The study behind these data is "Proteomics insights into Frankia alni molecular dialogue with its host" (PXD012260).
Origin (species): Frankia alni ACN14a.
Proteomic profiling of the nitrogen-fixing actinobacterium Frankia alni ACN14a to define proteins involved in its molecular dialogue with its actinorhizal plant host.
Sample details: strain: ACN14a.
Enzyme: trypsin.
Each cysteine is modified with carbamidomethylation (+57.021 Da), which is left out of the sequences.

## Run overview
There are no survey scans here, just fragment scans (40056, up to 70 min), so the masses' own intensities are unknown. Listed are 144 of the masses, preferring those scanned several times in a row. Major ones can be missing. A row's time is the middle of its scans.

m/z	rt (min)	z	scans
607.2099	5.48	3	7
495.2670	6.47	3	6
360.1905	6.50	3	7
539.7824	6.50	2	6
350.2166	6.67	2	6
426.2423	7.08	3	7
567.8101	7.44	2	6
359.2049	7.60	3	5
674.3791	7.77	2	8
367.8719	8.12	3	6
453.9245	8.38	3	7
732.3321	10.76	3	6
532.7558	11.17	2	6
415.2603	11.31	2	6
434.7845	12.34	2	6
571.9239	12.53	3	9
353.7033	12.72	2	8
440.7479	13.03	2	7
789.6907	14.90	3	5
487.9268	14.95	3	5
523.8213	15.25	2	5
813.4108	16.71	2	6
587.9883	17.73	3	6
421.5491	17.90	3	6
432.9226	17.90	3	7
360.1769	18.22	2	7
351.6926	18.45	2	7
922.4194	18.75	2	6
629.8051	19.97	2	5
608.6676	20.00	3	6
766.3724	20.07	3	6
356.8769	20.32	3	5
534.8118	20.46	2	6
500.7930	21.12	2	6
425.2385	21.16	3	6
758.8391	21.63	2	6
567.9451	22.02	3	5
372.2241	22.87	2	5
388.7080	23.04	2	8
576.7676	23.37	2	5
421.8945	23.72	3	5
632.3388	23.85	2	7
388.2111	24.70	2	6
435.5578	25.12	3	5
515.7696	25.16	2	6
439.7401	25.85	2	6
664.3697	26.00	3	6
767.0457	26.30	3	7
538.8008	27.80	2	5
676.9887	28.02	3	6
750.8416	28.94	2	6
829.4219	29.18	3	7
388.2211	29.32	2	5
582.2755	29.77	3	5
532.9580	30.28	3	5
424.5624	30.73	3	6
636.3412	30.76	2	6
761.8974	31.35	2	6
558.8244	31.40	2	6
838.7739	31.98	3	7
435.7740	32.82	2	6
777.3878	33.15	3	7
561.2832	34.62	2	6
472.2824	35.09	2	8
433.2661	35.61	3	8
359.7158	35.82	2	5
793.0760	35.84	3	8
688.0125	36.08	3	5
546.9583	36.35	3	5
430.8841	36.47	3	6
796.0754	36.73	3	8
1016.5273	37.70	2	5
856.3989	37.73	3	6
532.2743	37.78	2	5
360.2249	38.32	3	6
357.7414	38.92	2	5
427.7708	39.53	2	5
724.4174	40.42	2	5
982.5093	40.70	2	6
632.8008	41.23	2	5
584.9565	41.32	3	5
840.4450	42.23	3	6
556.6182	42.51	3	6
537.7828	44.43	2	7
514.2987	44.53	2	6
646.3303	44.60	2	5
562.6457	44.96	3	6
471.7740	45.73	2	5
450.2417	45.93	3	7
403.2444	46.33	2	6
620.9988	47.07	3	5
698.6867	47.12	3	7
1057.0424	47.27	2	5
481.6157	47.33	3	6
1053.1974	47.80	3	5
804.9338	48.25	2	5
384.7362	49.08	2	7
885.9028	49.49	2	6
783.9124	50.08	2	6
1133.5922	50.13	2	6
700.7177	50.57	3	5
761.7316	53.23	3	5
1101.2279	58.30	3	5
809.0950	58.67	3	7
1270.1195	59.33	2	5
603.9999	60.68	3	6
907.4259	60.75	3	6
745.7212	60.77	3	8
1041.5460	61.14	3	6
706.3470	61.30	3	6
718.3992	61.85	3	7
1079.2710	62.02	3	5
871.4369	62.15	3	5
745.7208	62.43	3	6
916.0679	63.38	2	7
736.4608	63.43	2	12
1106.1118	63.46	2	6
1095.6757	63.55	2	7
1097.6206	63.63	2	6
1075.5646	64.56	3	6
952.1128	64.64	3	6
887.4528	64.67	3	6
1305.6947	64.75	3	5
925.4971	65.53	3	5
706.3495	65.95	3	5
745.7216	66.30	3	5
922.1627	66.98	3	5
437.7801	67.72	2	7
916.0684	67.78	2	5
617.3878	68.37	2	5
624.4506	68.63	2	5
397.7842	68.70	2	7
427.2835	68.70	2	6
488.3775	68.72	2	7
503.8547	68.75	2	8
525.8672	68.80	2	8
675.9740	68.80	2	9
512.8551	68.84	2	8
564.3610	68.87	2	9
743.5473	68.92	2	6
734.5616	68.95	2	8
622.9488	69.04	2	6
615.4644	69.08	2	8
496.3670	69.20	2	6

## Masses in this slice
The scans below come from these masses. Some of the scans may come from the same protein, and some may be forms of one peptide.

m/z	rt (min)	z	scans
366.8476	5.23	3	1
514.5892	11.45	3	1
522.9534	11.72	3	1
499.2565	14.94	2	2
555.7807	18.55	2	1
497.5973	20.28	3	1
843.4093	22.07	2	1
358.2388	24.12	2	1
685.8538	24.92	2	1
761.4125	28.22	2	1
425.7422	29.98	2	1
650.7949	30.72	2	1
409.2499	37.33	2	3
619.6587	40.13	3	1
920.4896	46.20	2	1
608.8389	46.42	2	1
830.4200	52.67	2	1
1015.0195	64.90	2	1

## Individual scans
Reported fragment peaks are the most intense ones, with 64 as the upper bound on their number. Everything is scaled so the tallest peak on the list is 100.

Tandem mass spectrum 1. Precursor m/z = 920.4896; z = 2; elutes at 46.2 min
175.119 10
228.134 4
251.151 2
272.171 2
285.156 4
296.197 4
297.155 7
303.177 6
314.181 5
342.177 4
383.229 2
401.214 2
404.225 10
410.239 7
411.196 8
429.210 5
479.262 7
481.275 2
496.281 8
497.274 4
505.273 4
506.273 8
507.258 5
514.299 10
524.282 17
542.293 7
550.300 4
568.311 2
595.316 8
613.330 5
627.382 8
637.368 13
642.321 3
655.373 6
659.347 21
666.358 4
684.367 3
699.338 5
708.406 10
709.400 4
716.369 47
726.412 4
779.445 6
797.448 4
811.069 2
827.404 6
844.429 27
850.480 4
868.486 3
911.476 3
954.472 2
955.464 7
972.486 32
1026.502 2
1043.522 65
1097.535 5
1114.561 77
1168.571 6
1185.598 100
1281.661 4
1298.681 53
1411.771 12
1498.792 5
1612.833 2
Peptide: GGLGGSLLAAAQQGPGTTQR - confident, 99%
From: EF-hand domain-containing protein (FRAAL2455, Q0RMZ2)
What each peak is: 175.119 y1, 303.177 y2, 404.225 y3, 505.273 y4, 659.347 y6, 716.369 y7, 844.429 y8, 972.486 y9, 1043.522 y10, 1114.561 y11, 1185.598 y12, 1298.681 y13, 1411.771 y14, 1498.792 y15, 1612.833 y17, 228.134 b3, 285.156 b4, 342.177 b5, 429.210 b6, 542.293 b7, 655.373 b8, 726.412 b9, 797.448 b10, 868.486 b11, 642.321 y6-17, 699.338 y7-17, 827.404 y8-17, 954.472 y9-18, 955.464 y9-17, 1026.502 y10-17, 1097.535 y11-17, 1168.571 y12-17, 1281.661 y13-17, 411.196 b6-18, 524.282 b7-18, 637.368 b8-18, 708.406 b9-18, 779.445 b10-18, 850.480 b11-18, 314.181 a5, 401.214 a6, 514.299 a7, 627.382 a8, 911.476 p-18^2

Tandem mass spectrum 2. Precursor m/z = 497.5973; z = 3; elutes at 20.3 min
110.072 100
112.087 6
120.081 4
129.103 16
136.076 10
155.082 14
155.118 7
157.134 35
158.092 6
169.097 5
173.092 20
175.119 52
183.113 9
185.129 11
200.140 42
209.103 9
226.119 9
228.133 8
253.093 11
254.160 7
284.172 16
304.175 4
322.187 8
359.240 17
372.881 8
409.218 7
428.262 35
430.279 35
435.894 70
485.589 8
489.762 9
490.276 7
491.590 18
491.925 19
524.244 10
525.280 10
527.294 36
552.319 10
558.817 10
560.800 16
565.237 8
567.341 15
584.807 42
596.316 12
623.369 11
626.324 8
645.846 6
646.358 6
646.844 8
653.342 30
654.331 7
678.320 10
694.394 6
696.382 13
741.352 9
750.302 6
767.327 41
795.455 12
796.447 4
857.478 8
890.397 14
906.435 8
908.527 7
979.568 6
Peptide: EASSHAIVEHAIAR - confident, 99%
From: TetR-family transcriptional regulator (FRAAL1219, Q0RRD9)
What each peak is: 175.119 y1, 359.240 y3, 430.279 y4, 567.341 y5, 284.172 y5^2, 696.382 y6, 795.455 y7, 908.527 y8, 979.568 y9, 558.817 y10^2, 645.846 y12^2, 158.092 y1-17, 565.237 b6-18, 678.320 b7-18, 906.435 b9-18, 173.092 a2, 491.590 p-18^3, 491.925 p-17^3, 322.187 HAI internal, 409.218 SHAI internal, 110.072 Imm-H, 112.087 Imm-R-17

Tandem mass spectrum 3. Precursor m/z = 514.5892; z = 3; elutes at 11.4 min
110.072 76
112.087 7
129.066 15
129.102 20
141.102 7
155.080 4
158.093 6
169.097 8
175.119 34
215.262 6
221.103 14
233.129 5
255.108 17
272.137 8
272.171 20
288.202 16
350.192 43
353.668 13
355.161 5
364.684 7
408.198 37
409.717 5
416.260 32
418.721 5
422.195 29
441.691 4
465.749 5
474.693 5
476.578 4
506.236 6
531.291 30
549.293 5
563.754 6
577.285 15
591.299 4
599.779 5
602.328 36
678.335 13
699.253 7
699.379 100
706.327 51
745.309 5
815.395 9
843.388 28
Peptide: DRPAHEHPADALGR - confident, 99%
From: TetR-family transcriptional regulator (FRAAL2359, Q0RN81)
What each peak is: 175.119 y1, 416.260 y4, 531.291 y5, 602.328 y6, 699.379 y7, 350.192 y7^2, 418.721 y8^2, 272.137 b2, 577.285 b5, 706.327 b6, 353.668 b6^2, 843.388 b7, 422.195 b7^2, 506.236 b9^2, 563.754 b10^2, 158.093 y1-17, 409.717 y8-18^2, 255.108 b2-17, 549.293 a5, 678.335 a6, 815.395 a7, 141.102 PA-28 internal, 169.097 PA internal, 355.161 PADA internal, 110.072 Imm-H, 112.087 Imm-R-17

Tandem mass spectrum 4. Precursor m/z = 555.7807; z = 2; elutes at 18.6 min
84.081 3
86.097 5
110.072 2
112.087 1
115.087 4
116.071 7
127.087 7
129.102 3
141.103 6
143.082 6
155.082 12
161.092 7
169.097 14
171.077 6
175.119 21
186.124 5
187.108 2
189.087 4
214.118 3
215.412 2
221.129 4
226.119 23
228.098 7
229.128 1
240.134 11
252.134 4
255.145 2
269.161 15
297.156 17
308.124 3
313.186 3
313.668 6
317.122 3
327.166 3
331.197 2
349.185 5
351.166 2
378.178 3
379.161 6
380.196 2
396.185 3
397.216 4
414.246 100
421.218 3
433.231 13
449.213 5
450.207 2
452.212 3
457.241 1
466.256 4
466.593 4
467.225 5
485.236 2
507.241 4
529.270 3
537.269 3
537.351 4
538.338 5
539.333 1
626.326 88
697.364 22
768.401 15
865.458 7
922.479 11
Peptide: STGPAAPDPAAR - confident, 99%
From: Membrane protein (FRAAL2086, Q0RP00)
What each peak is: 175.119 y1, 414.246 y4, 529.270 y5, 626.326 y6, 313.668 y6^2, 697.364 y7, 349.185 y7^2, 768.401 y8, 865.458 y9, 433.231 y9^2, 922.479 y10, 189.087 b2, 485.236 b6, 229.128 y2-17, 397.216 y4-17, 171.077 b2-18, 228.098 b3-18, 396.185 b5-18, 467.225 b6-18, 161.092 a2, 457.241 a6, 115.087 AA-28 internal, 127.087 GP-28 internal, 141.103 PA-28 internal, 143.082 AA internal, 155.082 GP internal, 169.097 PA internal, 226.119 GPA internal, 240.134 PAA internal, 297.156 GPAA internal, 327.166 TGPA internal, 452.212 PAAPD internal, 112.087 Imm-R-17

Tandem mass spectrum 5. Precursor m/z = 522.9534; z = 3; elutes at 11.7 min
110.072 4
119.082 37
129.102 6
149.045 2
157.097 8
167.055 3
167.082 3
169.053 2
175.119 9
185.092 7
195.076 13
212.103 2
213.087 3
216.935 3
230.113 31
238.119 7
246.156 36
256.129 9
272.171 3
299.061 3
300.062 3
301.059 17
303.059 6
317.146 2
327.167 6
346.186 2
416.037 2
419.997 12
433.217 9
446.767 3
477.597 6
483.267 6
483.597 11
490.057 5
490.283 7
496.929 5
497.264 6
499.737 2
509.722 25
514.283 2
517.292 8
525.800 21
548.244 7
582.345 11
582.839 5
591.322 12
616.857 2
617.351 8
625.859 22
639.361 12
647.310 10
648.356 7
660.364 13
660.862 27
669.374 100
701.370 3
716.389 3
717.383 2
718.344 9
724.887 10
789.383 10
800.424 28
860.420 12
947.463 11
Peptide: TQSSLASPRPGGRPR - confident, 99%
From: TetR-family transcriptional regulator (FRAAL1219, Q0RRD9)
What each peak is: 175.119 y1, 272.171 y2, 639.361 y6, 446.767 y8^2, 490.283 y9^2, 525.800 y10^2, 582.345 y11^2, 625.859 y12^2, 669.374 y13^2, 230.113 b2, 317.146 b3, 648.356 b13^2, 517.292 y10-17^2, 616.857 y12-18^2, 617.351 y12-17^2, 660.364 y13-18^2, 660.862 y13-17^2, 724.887 y14-17^2, 212.103 b2-18, 213.087 b2-17, 157.097 SP-28 internal, 167.082 SP-18 internal, 185.092 SP internal, 238.119 ASP-18 internal, 256.129 ASP internal

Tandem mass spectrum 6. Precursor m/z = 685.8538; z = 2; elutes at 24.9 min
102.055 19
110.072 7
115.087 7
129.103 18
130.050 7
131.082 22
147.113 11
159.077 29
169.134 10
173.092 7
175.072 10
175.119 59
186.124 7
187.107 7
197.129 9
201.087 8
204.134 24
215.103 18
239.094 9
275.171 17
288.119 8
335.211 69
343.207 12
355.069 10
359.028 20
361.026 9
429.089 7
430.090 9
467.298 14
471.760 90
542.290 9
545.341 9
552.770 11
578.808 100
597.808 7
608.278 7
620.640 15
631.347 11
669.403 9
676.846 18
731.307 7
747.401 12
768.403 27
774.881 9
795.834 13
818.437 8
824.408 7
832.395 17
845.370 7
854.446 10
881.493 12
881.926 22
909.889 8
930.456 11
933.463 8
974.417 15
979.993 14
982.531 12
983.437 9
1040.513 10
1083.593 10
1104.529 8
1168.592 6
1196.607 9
Peptide: SAETTLHDQLAGK - fairly confident, 90%
From: EF-hand domain-containing protein (FRAAL2455, Q0RMZ2)
What each peak is: 147.113 y1, 204.134 y2, 275.171 y3, 631.347 y6, 768.403 y7, 881.493 y8, 982.531 y9, 1083.593 y10, 542.290 y10^2, 159.077 b2, 288.119 b3, 983.437 b9, 129.103 y1-18, 186.124 y2-18, 187.107 y2-17, 597.808 y11-18^2, 131.082 a2, 676.846 p-18^2, 102.055 Imm-E, 110.072 Imm-H

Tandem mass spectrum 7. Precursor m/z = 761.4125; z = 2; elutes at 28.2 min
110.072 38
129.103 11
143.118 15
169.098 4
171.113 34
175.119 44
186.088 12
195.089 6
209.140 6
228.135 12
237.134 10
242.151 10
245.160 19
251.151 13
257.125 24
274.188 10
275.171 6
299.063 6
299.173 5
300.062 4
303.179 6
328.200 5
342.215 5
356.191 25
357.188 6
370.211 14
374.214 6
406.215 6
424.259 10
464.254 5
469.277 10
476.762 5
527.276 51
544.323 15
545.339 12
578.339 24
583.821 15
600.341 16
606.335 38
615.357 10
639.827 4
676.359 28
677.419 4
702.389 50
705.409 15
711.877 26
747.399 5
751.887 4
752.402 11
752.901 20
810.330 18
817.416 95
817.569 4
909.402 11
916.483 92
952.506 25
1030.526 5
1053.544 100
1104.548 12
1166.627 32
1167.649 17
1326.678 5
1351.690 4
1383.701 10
Peptide: VAGQLHVDSAGLAQR - confident, 99%
From: EF-hand domain-containing protein (FRAAL2455, Q0RMZ2)
What each peak is: 175.119 y1, 303.179 y2, 374.214 y3, 544.323 y5, 615.357 y6, 702.389 y7, 817.416 y8, 916.483 y9, 1053.544 y10, 527.276 y10^2, 1166.627 y11, 583.821 y11^2, 676.359 y13^2, 711.877 y14^2, 171.113 b2, 228.135 b3, 356.191 b4, 469.277 b5, 606.335 b6, 705.409 b7, 357.188 y3-17, 143.118 a2, 328.200 a4, 578.339 a6, 752.402 p-18^2, 752.901 p-17^2, 186.088 GQ internal, 209.140 HV-28 internal, 237.134 HV internal, 242.151 QL internal, 251.151 LH internal, 257.125 AGQ internal, 299.173 GQL internal, 370.211 AGQL internal, 110.072 Imm-H

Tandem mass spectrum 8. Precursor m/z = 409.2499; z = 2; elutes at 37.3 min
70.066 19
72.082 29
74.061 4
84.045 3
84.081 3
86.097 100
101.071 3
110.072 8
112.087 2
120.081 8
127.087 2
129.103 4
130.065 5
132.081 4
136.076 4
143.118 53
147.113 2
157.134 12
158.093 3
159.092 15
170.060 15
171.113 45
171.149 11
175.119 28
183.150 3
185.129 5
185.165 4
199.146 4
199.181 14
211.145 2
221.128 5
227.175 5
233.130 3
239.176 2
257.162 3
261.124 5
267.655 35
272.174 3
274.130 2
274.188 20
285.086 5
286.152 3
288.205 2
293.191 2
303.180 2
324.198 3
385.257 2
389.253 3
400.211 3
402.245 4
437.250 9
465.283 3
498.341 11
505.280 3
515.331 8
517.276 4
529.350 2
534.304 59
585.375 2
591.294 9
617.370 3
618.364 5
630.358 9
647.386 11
Peptide: AVLPYVR - confident, 99%
From: EF-hand domain-containing protein (FRAAL2455, Q0RMZ2)
What each peak is: 175.119 y1, 274.188 y2, 437.250 y3, 534.304 y4, 267.655 y4^2, 647.386 y5, 324.198 y5^2, 171.113 b2, 158.093 y1-17, 257.162 y2-17, 517.276 y4-17, 630.358 y5-17, 143.118 a2, 183.150 LP-28 internal, 211.145 LP internal, 233.130 PY-28 internal, 261.124 PY internal, 70.066 Imm-P, 72.082 Imm-V, 86.097 Imm-L/I, 112.087 Imm-R-17, 136.076 Imm-Y

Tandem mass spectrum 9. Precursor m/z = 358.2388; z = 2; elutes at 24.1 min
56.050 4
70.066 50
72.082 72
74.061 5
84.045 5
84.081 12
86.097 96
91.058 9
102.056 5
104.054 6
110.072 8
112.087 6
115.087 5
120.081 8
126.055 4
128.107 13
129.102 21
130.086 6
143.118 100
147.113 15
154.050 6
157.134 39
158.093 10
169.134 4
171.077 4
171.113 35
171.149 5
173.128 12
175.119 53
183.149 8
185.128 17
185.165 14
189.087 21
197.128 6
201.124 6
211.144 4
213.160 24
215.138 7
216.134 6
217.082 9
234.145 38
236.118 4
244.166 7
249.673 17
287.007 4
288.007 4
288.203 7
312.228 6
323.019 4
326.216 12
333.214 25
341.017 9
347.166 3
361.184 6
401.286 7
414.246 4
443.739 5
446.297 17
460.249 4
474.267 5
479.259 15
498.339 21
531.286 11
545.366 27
Peptide: AVVLVSK - confident, 99%
From: Membrane protein (FRAAL2086, Q0RP00)
What each peak is: 147.113 y1, 234.145 y2, 333.214 y3, 446.297 y4, 545.366 y5, 171.113 b2, 129.102 y1-18, 130.086 y1-17, 216.134 y2-18, 215.138 y4-17^2, 143.118 a2, 185.165 VL-28 internal, 213.160 VL internal, 312.228 VVL internal, 72.082 Imm-V, 84.081 Imm-K-17, 86.097 Imm-L/I

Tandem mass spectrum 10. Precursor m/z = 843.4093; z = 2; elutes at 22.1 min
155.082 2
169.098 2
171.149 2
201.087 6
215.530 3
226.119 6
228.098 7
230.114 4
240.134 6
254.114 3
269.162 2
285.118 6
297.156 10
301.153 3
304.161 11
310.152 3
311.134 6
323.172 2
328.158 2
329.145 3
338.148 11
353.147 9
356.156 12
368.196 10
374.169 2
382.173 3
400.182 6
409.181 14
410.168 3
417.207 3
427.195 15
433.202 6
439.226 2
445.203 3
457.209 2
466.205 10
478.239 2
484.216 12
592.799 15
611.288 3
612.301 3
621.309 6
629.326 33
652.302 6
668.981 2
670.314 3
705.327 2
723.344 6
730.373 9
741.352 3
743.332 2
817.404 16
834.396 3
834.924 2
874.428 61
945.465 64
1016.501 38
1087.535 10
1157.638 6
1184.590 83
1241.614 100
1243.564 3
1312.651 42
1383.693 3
Peptide: GSTGAAGPAAAGSTPVERE - confident, 99%
From: Membrane protein (FRAAL2086, Q0RP00)
What each peak is: 304.161 y2, 433.202 y3, 629.326 y5, 730.373 y6, 817.404 y7, 874.428 y8, 945.465 y9, 1016.501 y10, 1087.535 y11, 1184.590 y12, 592.799 y12^2, 1241.614 y13, 621.309 y13^2, 1312.651 y14, 1383.693 y15, 374.169 b5, 445.203 b6, 670.314 b9, 741.352 b10, 612.301 y5-17, 228.098 b3-18, 285.118 b4-18, 356.156 b5-18, 427.195 b6-18, 484.216 b7-18, 652.302 b9-18, 723.344 b10-18, 417.207 a6, 834.396 p-18^2, 155.082 GP internal, 169.098 PA internal, 226.119 AGP internal, 230.114 TGA internal, 240.134 PAA internal, 297.156 AAGP internal, 301.153 TGAA internal

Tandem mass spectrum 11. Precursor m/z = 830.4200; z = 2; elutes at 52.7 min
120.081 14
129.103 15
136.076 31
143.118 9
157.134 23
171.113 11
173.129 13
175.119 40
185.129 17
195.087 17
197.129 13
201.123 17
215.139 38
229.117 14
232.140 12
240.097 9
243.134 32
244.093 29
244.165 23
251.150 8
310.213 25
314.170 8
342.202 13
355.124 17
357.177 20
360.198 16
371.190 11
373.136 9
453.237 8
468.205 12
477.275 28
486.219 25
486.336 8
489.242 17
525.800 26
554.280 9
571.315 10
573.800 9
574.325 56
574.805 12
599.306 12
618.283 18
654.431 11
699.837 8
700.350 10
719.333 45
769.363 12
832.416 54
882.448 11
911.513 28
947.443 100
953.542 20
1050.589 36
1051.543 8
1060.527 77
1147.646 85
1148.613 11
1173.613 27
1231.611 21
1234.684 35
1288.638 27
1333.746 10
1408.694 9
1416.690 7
Peptide: LEQDLLDLTEEQGR with an M+1 precursor - confident, 99%
From: EF-hand domain-containing protein (FRAAL2455, Q0RMZ2)
What each peak is: 175.119 y1, 232.140 y2, 360.198 y3, 489.242 y4, 618.283 y5, 719.333 y6, 832.416 y7, 947.443 y8, 1060.527 y9, 1173.613 y10, 1288.638 y11, 1416.690 y12, 243.134 b2, 371.190 b3, 486.219 b4, 599.306 b5, 468.205 b4-18, 215.139 a2, 201.123 DL-28 internal, 229.117 DL internal, 244.093 QD internal, 342.202 DLL internal, 355.124 EQD-18 internal, 357.177 QDL internal, 373.136 EQD internal

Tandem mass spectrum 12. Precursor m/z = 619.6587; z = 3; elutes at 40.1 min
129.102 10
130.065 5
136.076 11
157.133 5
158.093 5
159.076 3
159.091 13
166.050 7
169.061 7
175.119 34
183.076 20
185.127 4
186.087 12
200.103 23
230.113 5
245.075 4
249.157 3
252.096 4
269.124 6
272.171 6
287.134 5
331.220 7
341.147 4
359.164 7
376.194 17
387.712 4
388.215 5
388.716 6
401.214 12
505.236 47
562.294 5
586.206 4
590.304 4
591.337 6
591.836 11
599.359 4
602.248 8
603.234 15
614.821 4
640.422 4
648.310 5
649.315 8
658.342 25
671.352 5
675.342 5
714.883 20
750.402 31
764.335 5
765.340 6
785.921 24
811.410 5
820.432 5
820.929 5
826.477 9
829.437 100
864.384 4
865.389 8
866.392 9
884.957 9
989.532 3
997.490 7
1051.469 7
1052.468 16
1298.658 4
Peptide: AQSAAISTIWAAREPER - confident, 99%
From: EF-hand domain-containing protein (FRAAL2455, Q0RMZ2)
What each peak is: 175.119 y1, 401.214 y3, 614.821 y10^2, 658.342 y11^2, 714.883 y12^2, 750.402 y13^2, 785.921 y14^2, 829.437 y15^2, 200.103 b2, 287.134 b3, 158.093 y1-17, 811.410 y7-17, 997.490 y8-17, 1298.658 y11-17, 820.432 y15-18^2, 820.929 y15-17^2, 884.957 y16-17^2, 183.076 b2-17, 269.124 b3-18, 341.147 b4-17, 157.133 AI-28 internal, 159.076 SA internal, 185.127 AI internal, 230.113 SAA internal, 159.091 Imm-W

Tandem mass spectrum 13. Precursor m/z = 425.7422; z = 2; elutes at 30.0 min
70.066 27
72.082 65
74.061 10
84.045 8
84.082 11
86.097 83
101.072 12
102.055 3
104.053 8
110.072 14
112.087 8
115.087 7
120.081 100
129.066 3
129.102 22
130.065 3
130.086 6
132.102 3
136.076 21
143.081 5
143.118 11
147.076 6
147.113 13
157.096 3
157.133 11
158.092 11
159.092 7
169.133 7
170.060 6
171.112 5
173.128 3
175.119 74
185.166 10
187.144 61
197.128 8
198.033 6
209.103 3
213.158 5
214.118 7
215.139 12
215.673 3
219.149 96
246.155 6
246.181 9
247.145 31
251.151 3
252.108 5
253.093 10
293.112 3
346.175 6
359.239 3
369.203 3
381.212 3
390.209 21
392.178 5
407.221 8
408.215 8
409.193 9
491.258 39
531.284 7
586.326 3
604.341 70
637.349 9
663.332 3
Peptide: FVLTGSAR - confident, 99%
From: ATP-binding protein (FRAAL3336, Q0RKH8)
What each peak is: 175.119 y1, 246.155 y2, 390.209 y4, 491.258 y5, 604.341 y6, 247.145 b2, 158.092 y1-17, 586.326 y6-18, 219.149 a2, 185.166 VL-28 internal, 187.144 LT-28 internal, 197.128 LT-18 internal, 213.158 VL internal, 215.139 LT internal, 72.082 Imm-V, 74.061 Imm-T, 86.097 Imm-L/I, 112.087 Imm-R-17, 120.081 Imm-F

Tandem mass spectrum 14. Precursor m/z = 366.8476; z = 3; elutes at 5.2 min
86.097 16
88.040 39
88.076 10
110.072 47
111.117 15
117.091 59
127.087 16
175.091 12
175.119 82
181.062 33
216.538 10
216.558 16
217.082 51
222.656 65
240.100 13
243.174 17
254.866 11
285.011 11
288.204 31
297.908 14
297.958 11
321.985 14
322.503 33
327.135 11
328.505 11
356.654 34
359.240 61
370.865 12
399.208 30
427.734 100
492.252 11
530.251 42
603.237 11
Peptide: DESRDHAIR - confident, 99%
From: TetR-family transcriptional regulator (FRAAL1219, Q0RRD9)
What each peak is: 175.119 y1, 288.204 y2, 359.240 y3, 427.734 y7^2, 492.252 y8^2, 328.505 y8^3, 603.237 b5, 88.040 a1, 217.082 a2, 86.097 Imm-L/I, 110.072 Imm-H

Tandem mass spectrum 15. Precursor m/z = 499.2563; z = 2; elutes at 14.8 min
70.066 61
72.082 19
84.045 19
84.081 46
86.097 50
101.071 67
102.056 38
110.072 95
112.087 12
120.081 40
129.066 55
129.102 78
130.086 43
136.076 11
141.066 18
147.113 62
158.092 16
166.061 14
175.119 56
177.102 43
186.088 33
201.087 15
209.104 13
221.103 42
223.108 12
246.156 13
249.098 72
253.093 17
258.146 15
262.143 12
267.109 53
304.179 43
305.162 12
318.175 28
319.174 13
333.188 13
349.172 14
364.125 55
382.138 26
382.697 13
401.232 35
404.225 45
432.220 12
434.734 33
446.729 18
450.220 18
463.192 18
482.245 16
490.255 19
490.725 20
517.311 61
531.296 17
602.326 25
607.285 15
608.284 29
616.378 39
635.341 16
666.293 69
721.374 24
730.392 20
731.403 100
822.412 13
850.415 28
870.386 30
Peptide: EHDVLAASR - confident, 99%
From: EF-hand domain-containing protein (FRAAL2455, Q0RMZ2)
What each peak is: 175.119 y1, 333.188 y3, 404.225 y4, 517.311 y5, 616.378 y6, 731.403 y7, 434.734 y8^2, 267.109 b2, 382.138 b3, 158.092 y1-17, 249.098 b2-18, 364.125 b3-18, 463.192 b4-18, 102.056 a1, 490.255 p-18^2, 72.082 Imm-V, 84.045 Imm-E-18, 86.097 Imm-L/I, 110.072 Imm-H, 112.087 Imm-R-17
Probable second peptide in the scan: GAGFSETSDK, 2+, precursor 499.73. Ions: 129.066 b2, 147.113 y1, 186.088 b3, 349.172 y3, 450.220 y4, 666.293 y6, 870.386 y8

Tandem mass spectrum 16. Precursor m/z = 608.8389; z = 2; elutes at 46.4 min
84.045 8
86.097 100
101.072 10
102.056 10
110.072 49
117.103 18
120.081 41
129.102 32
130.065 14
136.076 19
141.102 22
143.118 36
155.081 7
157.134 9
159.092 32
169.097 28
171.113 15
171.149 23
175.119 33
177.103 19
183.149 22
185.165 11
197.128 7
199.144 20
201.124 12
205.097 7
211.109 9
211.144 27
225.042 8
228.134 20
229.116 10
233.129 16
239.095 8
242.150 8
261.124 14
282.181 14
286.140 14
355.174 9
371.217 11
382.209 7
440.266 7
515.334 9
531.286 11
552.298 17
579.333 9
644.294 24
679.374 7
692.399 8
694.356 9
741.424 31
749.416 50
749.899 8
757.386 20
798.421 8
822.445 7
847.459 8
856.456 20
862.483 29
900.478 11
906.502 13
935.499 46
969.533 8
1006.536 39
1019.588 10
Peptide: LPAWGTTLTTR - confident, 99%
From: ATP-binding protein (FRAAL3336, Q0RKH8)
What each peak is: 175.119 y1, 692.399 y6, 749.416 y7, 935.499 y8, 1006.536 y9, 552.298 y10^2, 211.144 b2, 282.181 b3, 822.445 b8-18, 183.149 a2, 86.097 Imm-L/I, 159.092 Imm-W

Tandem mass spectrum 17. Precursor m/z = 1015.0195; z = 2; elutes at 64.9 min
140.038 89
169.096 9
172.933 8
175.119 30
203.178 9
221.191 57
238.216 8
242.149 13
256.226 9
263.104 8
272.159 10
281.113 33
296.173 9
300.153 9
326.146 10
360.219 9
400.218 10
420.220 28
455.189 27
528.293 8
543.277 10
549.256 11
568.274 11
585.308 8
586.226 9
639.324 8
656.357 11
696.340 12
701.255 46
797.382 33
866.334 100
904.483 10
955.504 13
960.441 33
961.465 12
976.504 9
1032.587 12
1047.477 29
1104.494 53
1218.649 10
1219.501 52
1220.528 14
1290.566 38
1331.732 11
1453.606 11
Peptide: unidentified

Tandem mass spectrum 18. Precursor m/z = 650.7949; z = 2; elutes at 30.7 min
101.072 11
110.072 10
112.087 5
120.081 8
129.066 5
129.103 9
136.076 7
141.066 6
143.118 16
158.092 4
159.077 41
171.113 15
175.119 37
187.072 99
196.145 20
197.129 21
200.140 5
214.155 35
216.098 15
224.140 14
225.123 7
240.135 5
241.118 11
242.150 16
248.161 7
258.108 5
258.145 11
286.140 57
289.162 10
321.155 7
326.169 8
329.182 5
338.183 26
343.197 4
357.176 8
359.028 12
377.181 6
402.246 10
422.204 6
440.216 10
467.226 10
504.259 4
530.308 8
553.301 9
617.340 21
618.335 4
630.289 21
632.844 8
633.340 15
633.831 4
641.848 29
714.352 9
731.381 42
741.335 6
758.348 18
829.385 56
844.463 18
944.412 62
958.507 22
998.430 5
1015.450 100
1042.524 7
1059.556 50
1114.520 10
Peptide: DAVADAQYEYR - confident, 99%
From: EF-hand domain-containing protein (FRAAL2455, Q0RMZ2)
What each peak is: 175.119 y1, 338.183 y2, 467.226 y3, 630.289 y4, 758.348 y5, 829.385 y6, 944.412 y7, 1015.450 y8, 1114.520 y9, 187.072 b2, 286.140 b3, 357.176 b4, 158.092 y1-17, 321.155 y2-17, 998.430 y8-17, 159.077 a2, 258.145 a3, 329.182 a4, 143.118 AV-28 internal, 171.113 AV internal, 242.150 AVA internal, 258.108 ADA internal, 101.072 Imm-Q, 112.087 Imm-R-17, 136.076 Imm-Y

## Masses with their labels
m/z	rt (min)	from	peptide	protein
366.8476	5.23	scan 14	DESRDHAIR	TetR-family transcriptional regulator (Q0RRD9)
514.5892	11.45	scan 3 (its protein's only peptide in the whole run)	DRPAHEHPADALGR	TetR-family transcriptional regulator (Q0RN81) (rests on one peptide)
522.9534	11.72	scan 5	TQSSLASPRPGGRPR	TetR-family transcriptional regulator (Q0RRD9)
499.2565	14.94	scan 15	EHDVLAASR	EF-hand domain-containing protein (Q0RMZ2)
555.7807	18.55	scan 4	STGPAAPDPAAR	Membrane protein (Q0RP00)
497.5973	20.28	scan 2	EASSHAIVEHAIAR	TetR-family transcriptional regulator (Q0RRD9)
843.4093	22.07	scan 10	GSTGAAGPAAAGSTPVERE	Membrane protein (Q0RP00)
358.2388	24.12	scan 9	AVVLVSK	Membrane protein (Q0RP00)
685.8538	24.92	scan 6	SAETTLHDQLAGK	EF-hand domain-containing protein (Q0RMZ2)
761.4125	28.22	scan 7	VAGQLHVDSAGLAQR	EF-hand domain-containing protein (Q0RMZ2)
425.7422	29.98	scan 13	FVLTGSAR	ATP-binding protein (Q0RKH8)
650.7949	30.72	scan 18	DAVADAQYEYR	EF-hand domain-containing protein (Q0RMZ2)
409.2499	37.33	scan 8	AVLPYVR	EF-hand domain-containing protein (Q0RMZ2)
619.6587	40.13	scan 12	AQSAAISTIWAAREPER	EF-hand domain-containing protein (Q0RMZ2)
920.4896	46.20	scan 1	GGLGGSLLAAAQQGPGTTQR	EF-hand domain-containing protein (Q0RMZ2)
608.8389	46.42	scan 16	LPAWGTTLTTR	ATP-binding protein (Q0RKH8)
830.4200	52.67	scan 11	LEQDLLDLTEEQGR with an M+1 precursor	EF-hand domain-containing protein (Q0RMZ2)
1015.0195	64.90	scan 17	unassigned	-

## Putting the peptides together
- Scans 1, 6, 7, 8, 11, 12, 15 and 18: 8 peptides of EF-hand domain-containing protein (FRAAL2455, Q0RMZ2). These scans cover residues 651-663, 666-694, 775-783, 819-825, 1022-1038 and 1104-1134 of its 1227 residues.
- Scans 2, 5 and 14: 3 peptides of TetR-family transcriptional regulator (FRAAL1219, Q0RRD9). These scans cover residues 2-25 and 136-149 of its 198 residues.
- Scans 4, 9 and 10: 3 peptides of Membrane protein (FRAAL2086, Q0RP00). These scans cover residues 420-431, 507-513 and 671-689 of its 689 residues.
- Scans 13 and 16: 2 peptides of ATP-binding protein (FRAAL3336, Q0RKH8). These scans cover residues 106-113 and 271-281 of its 425 residues.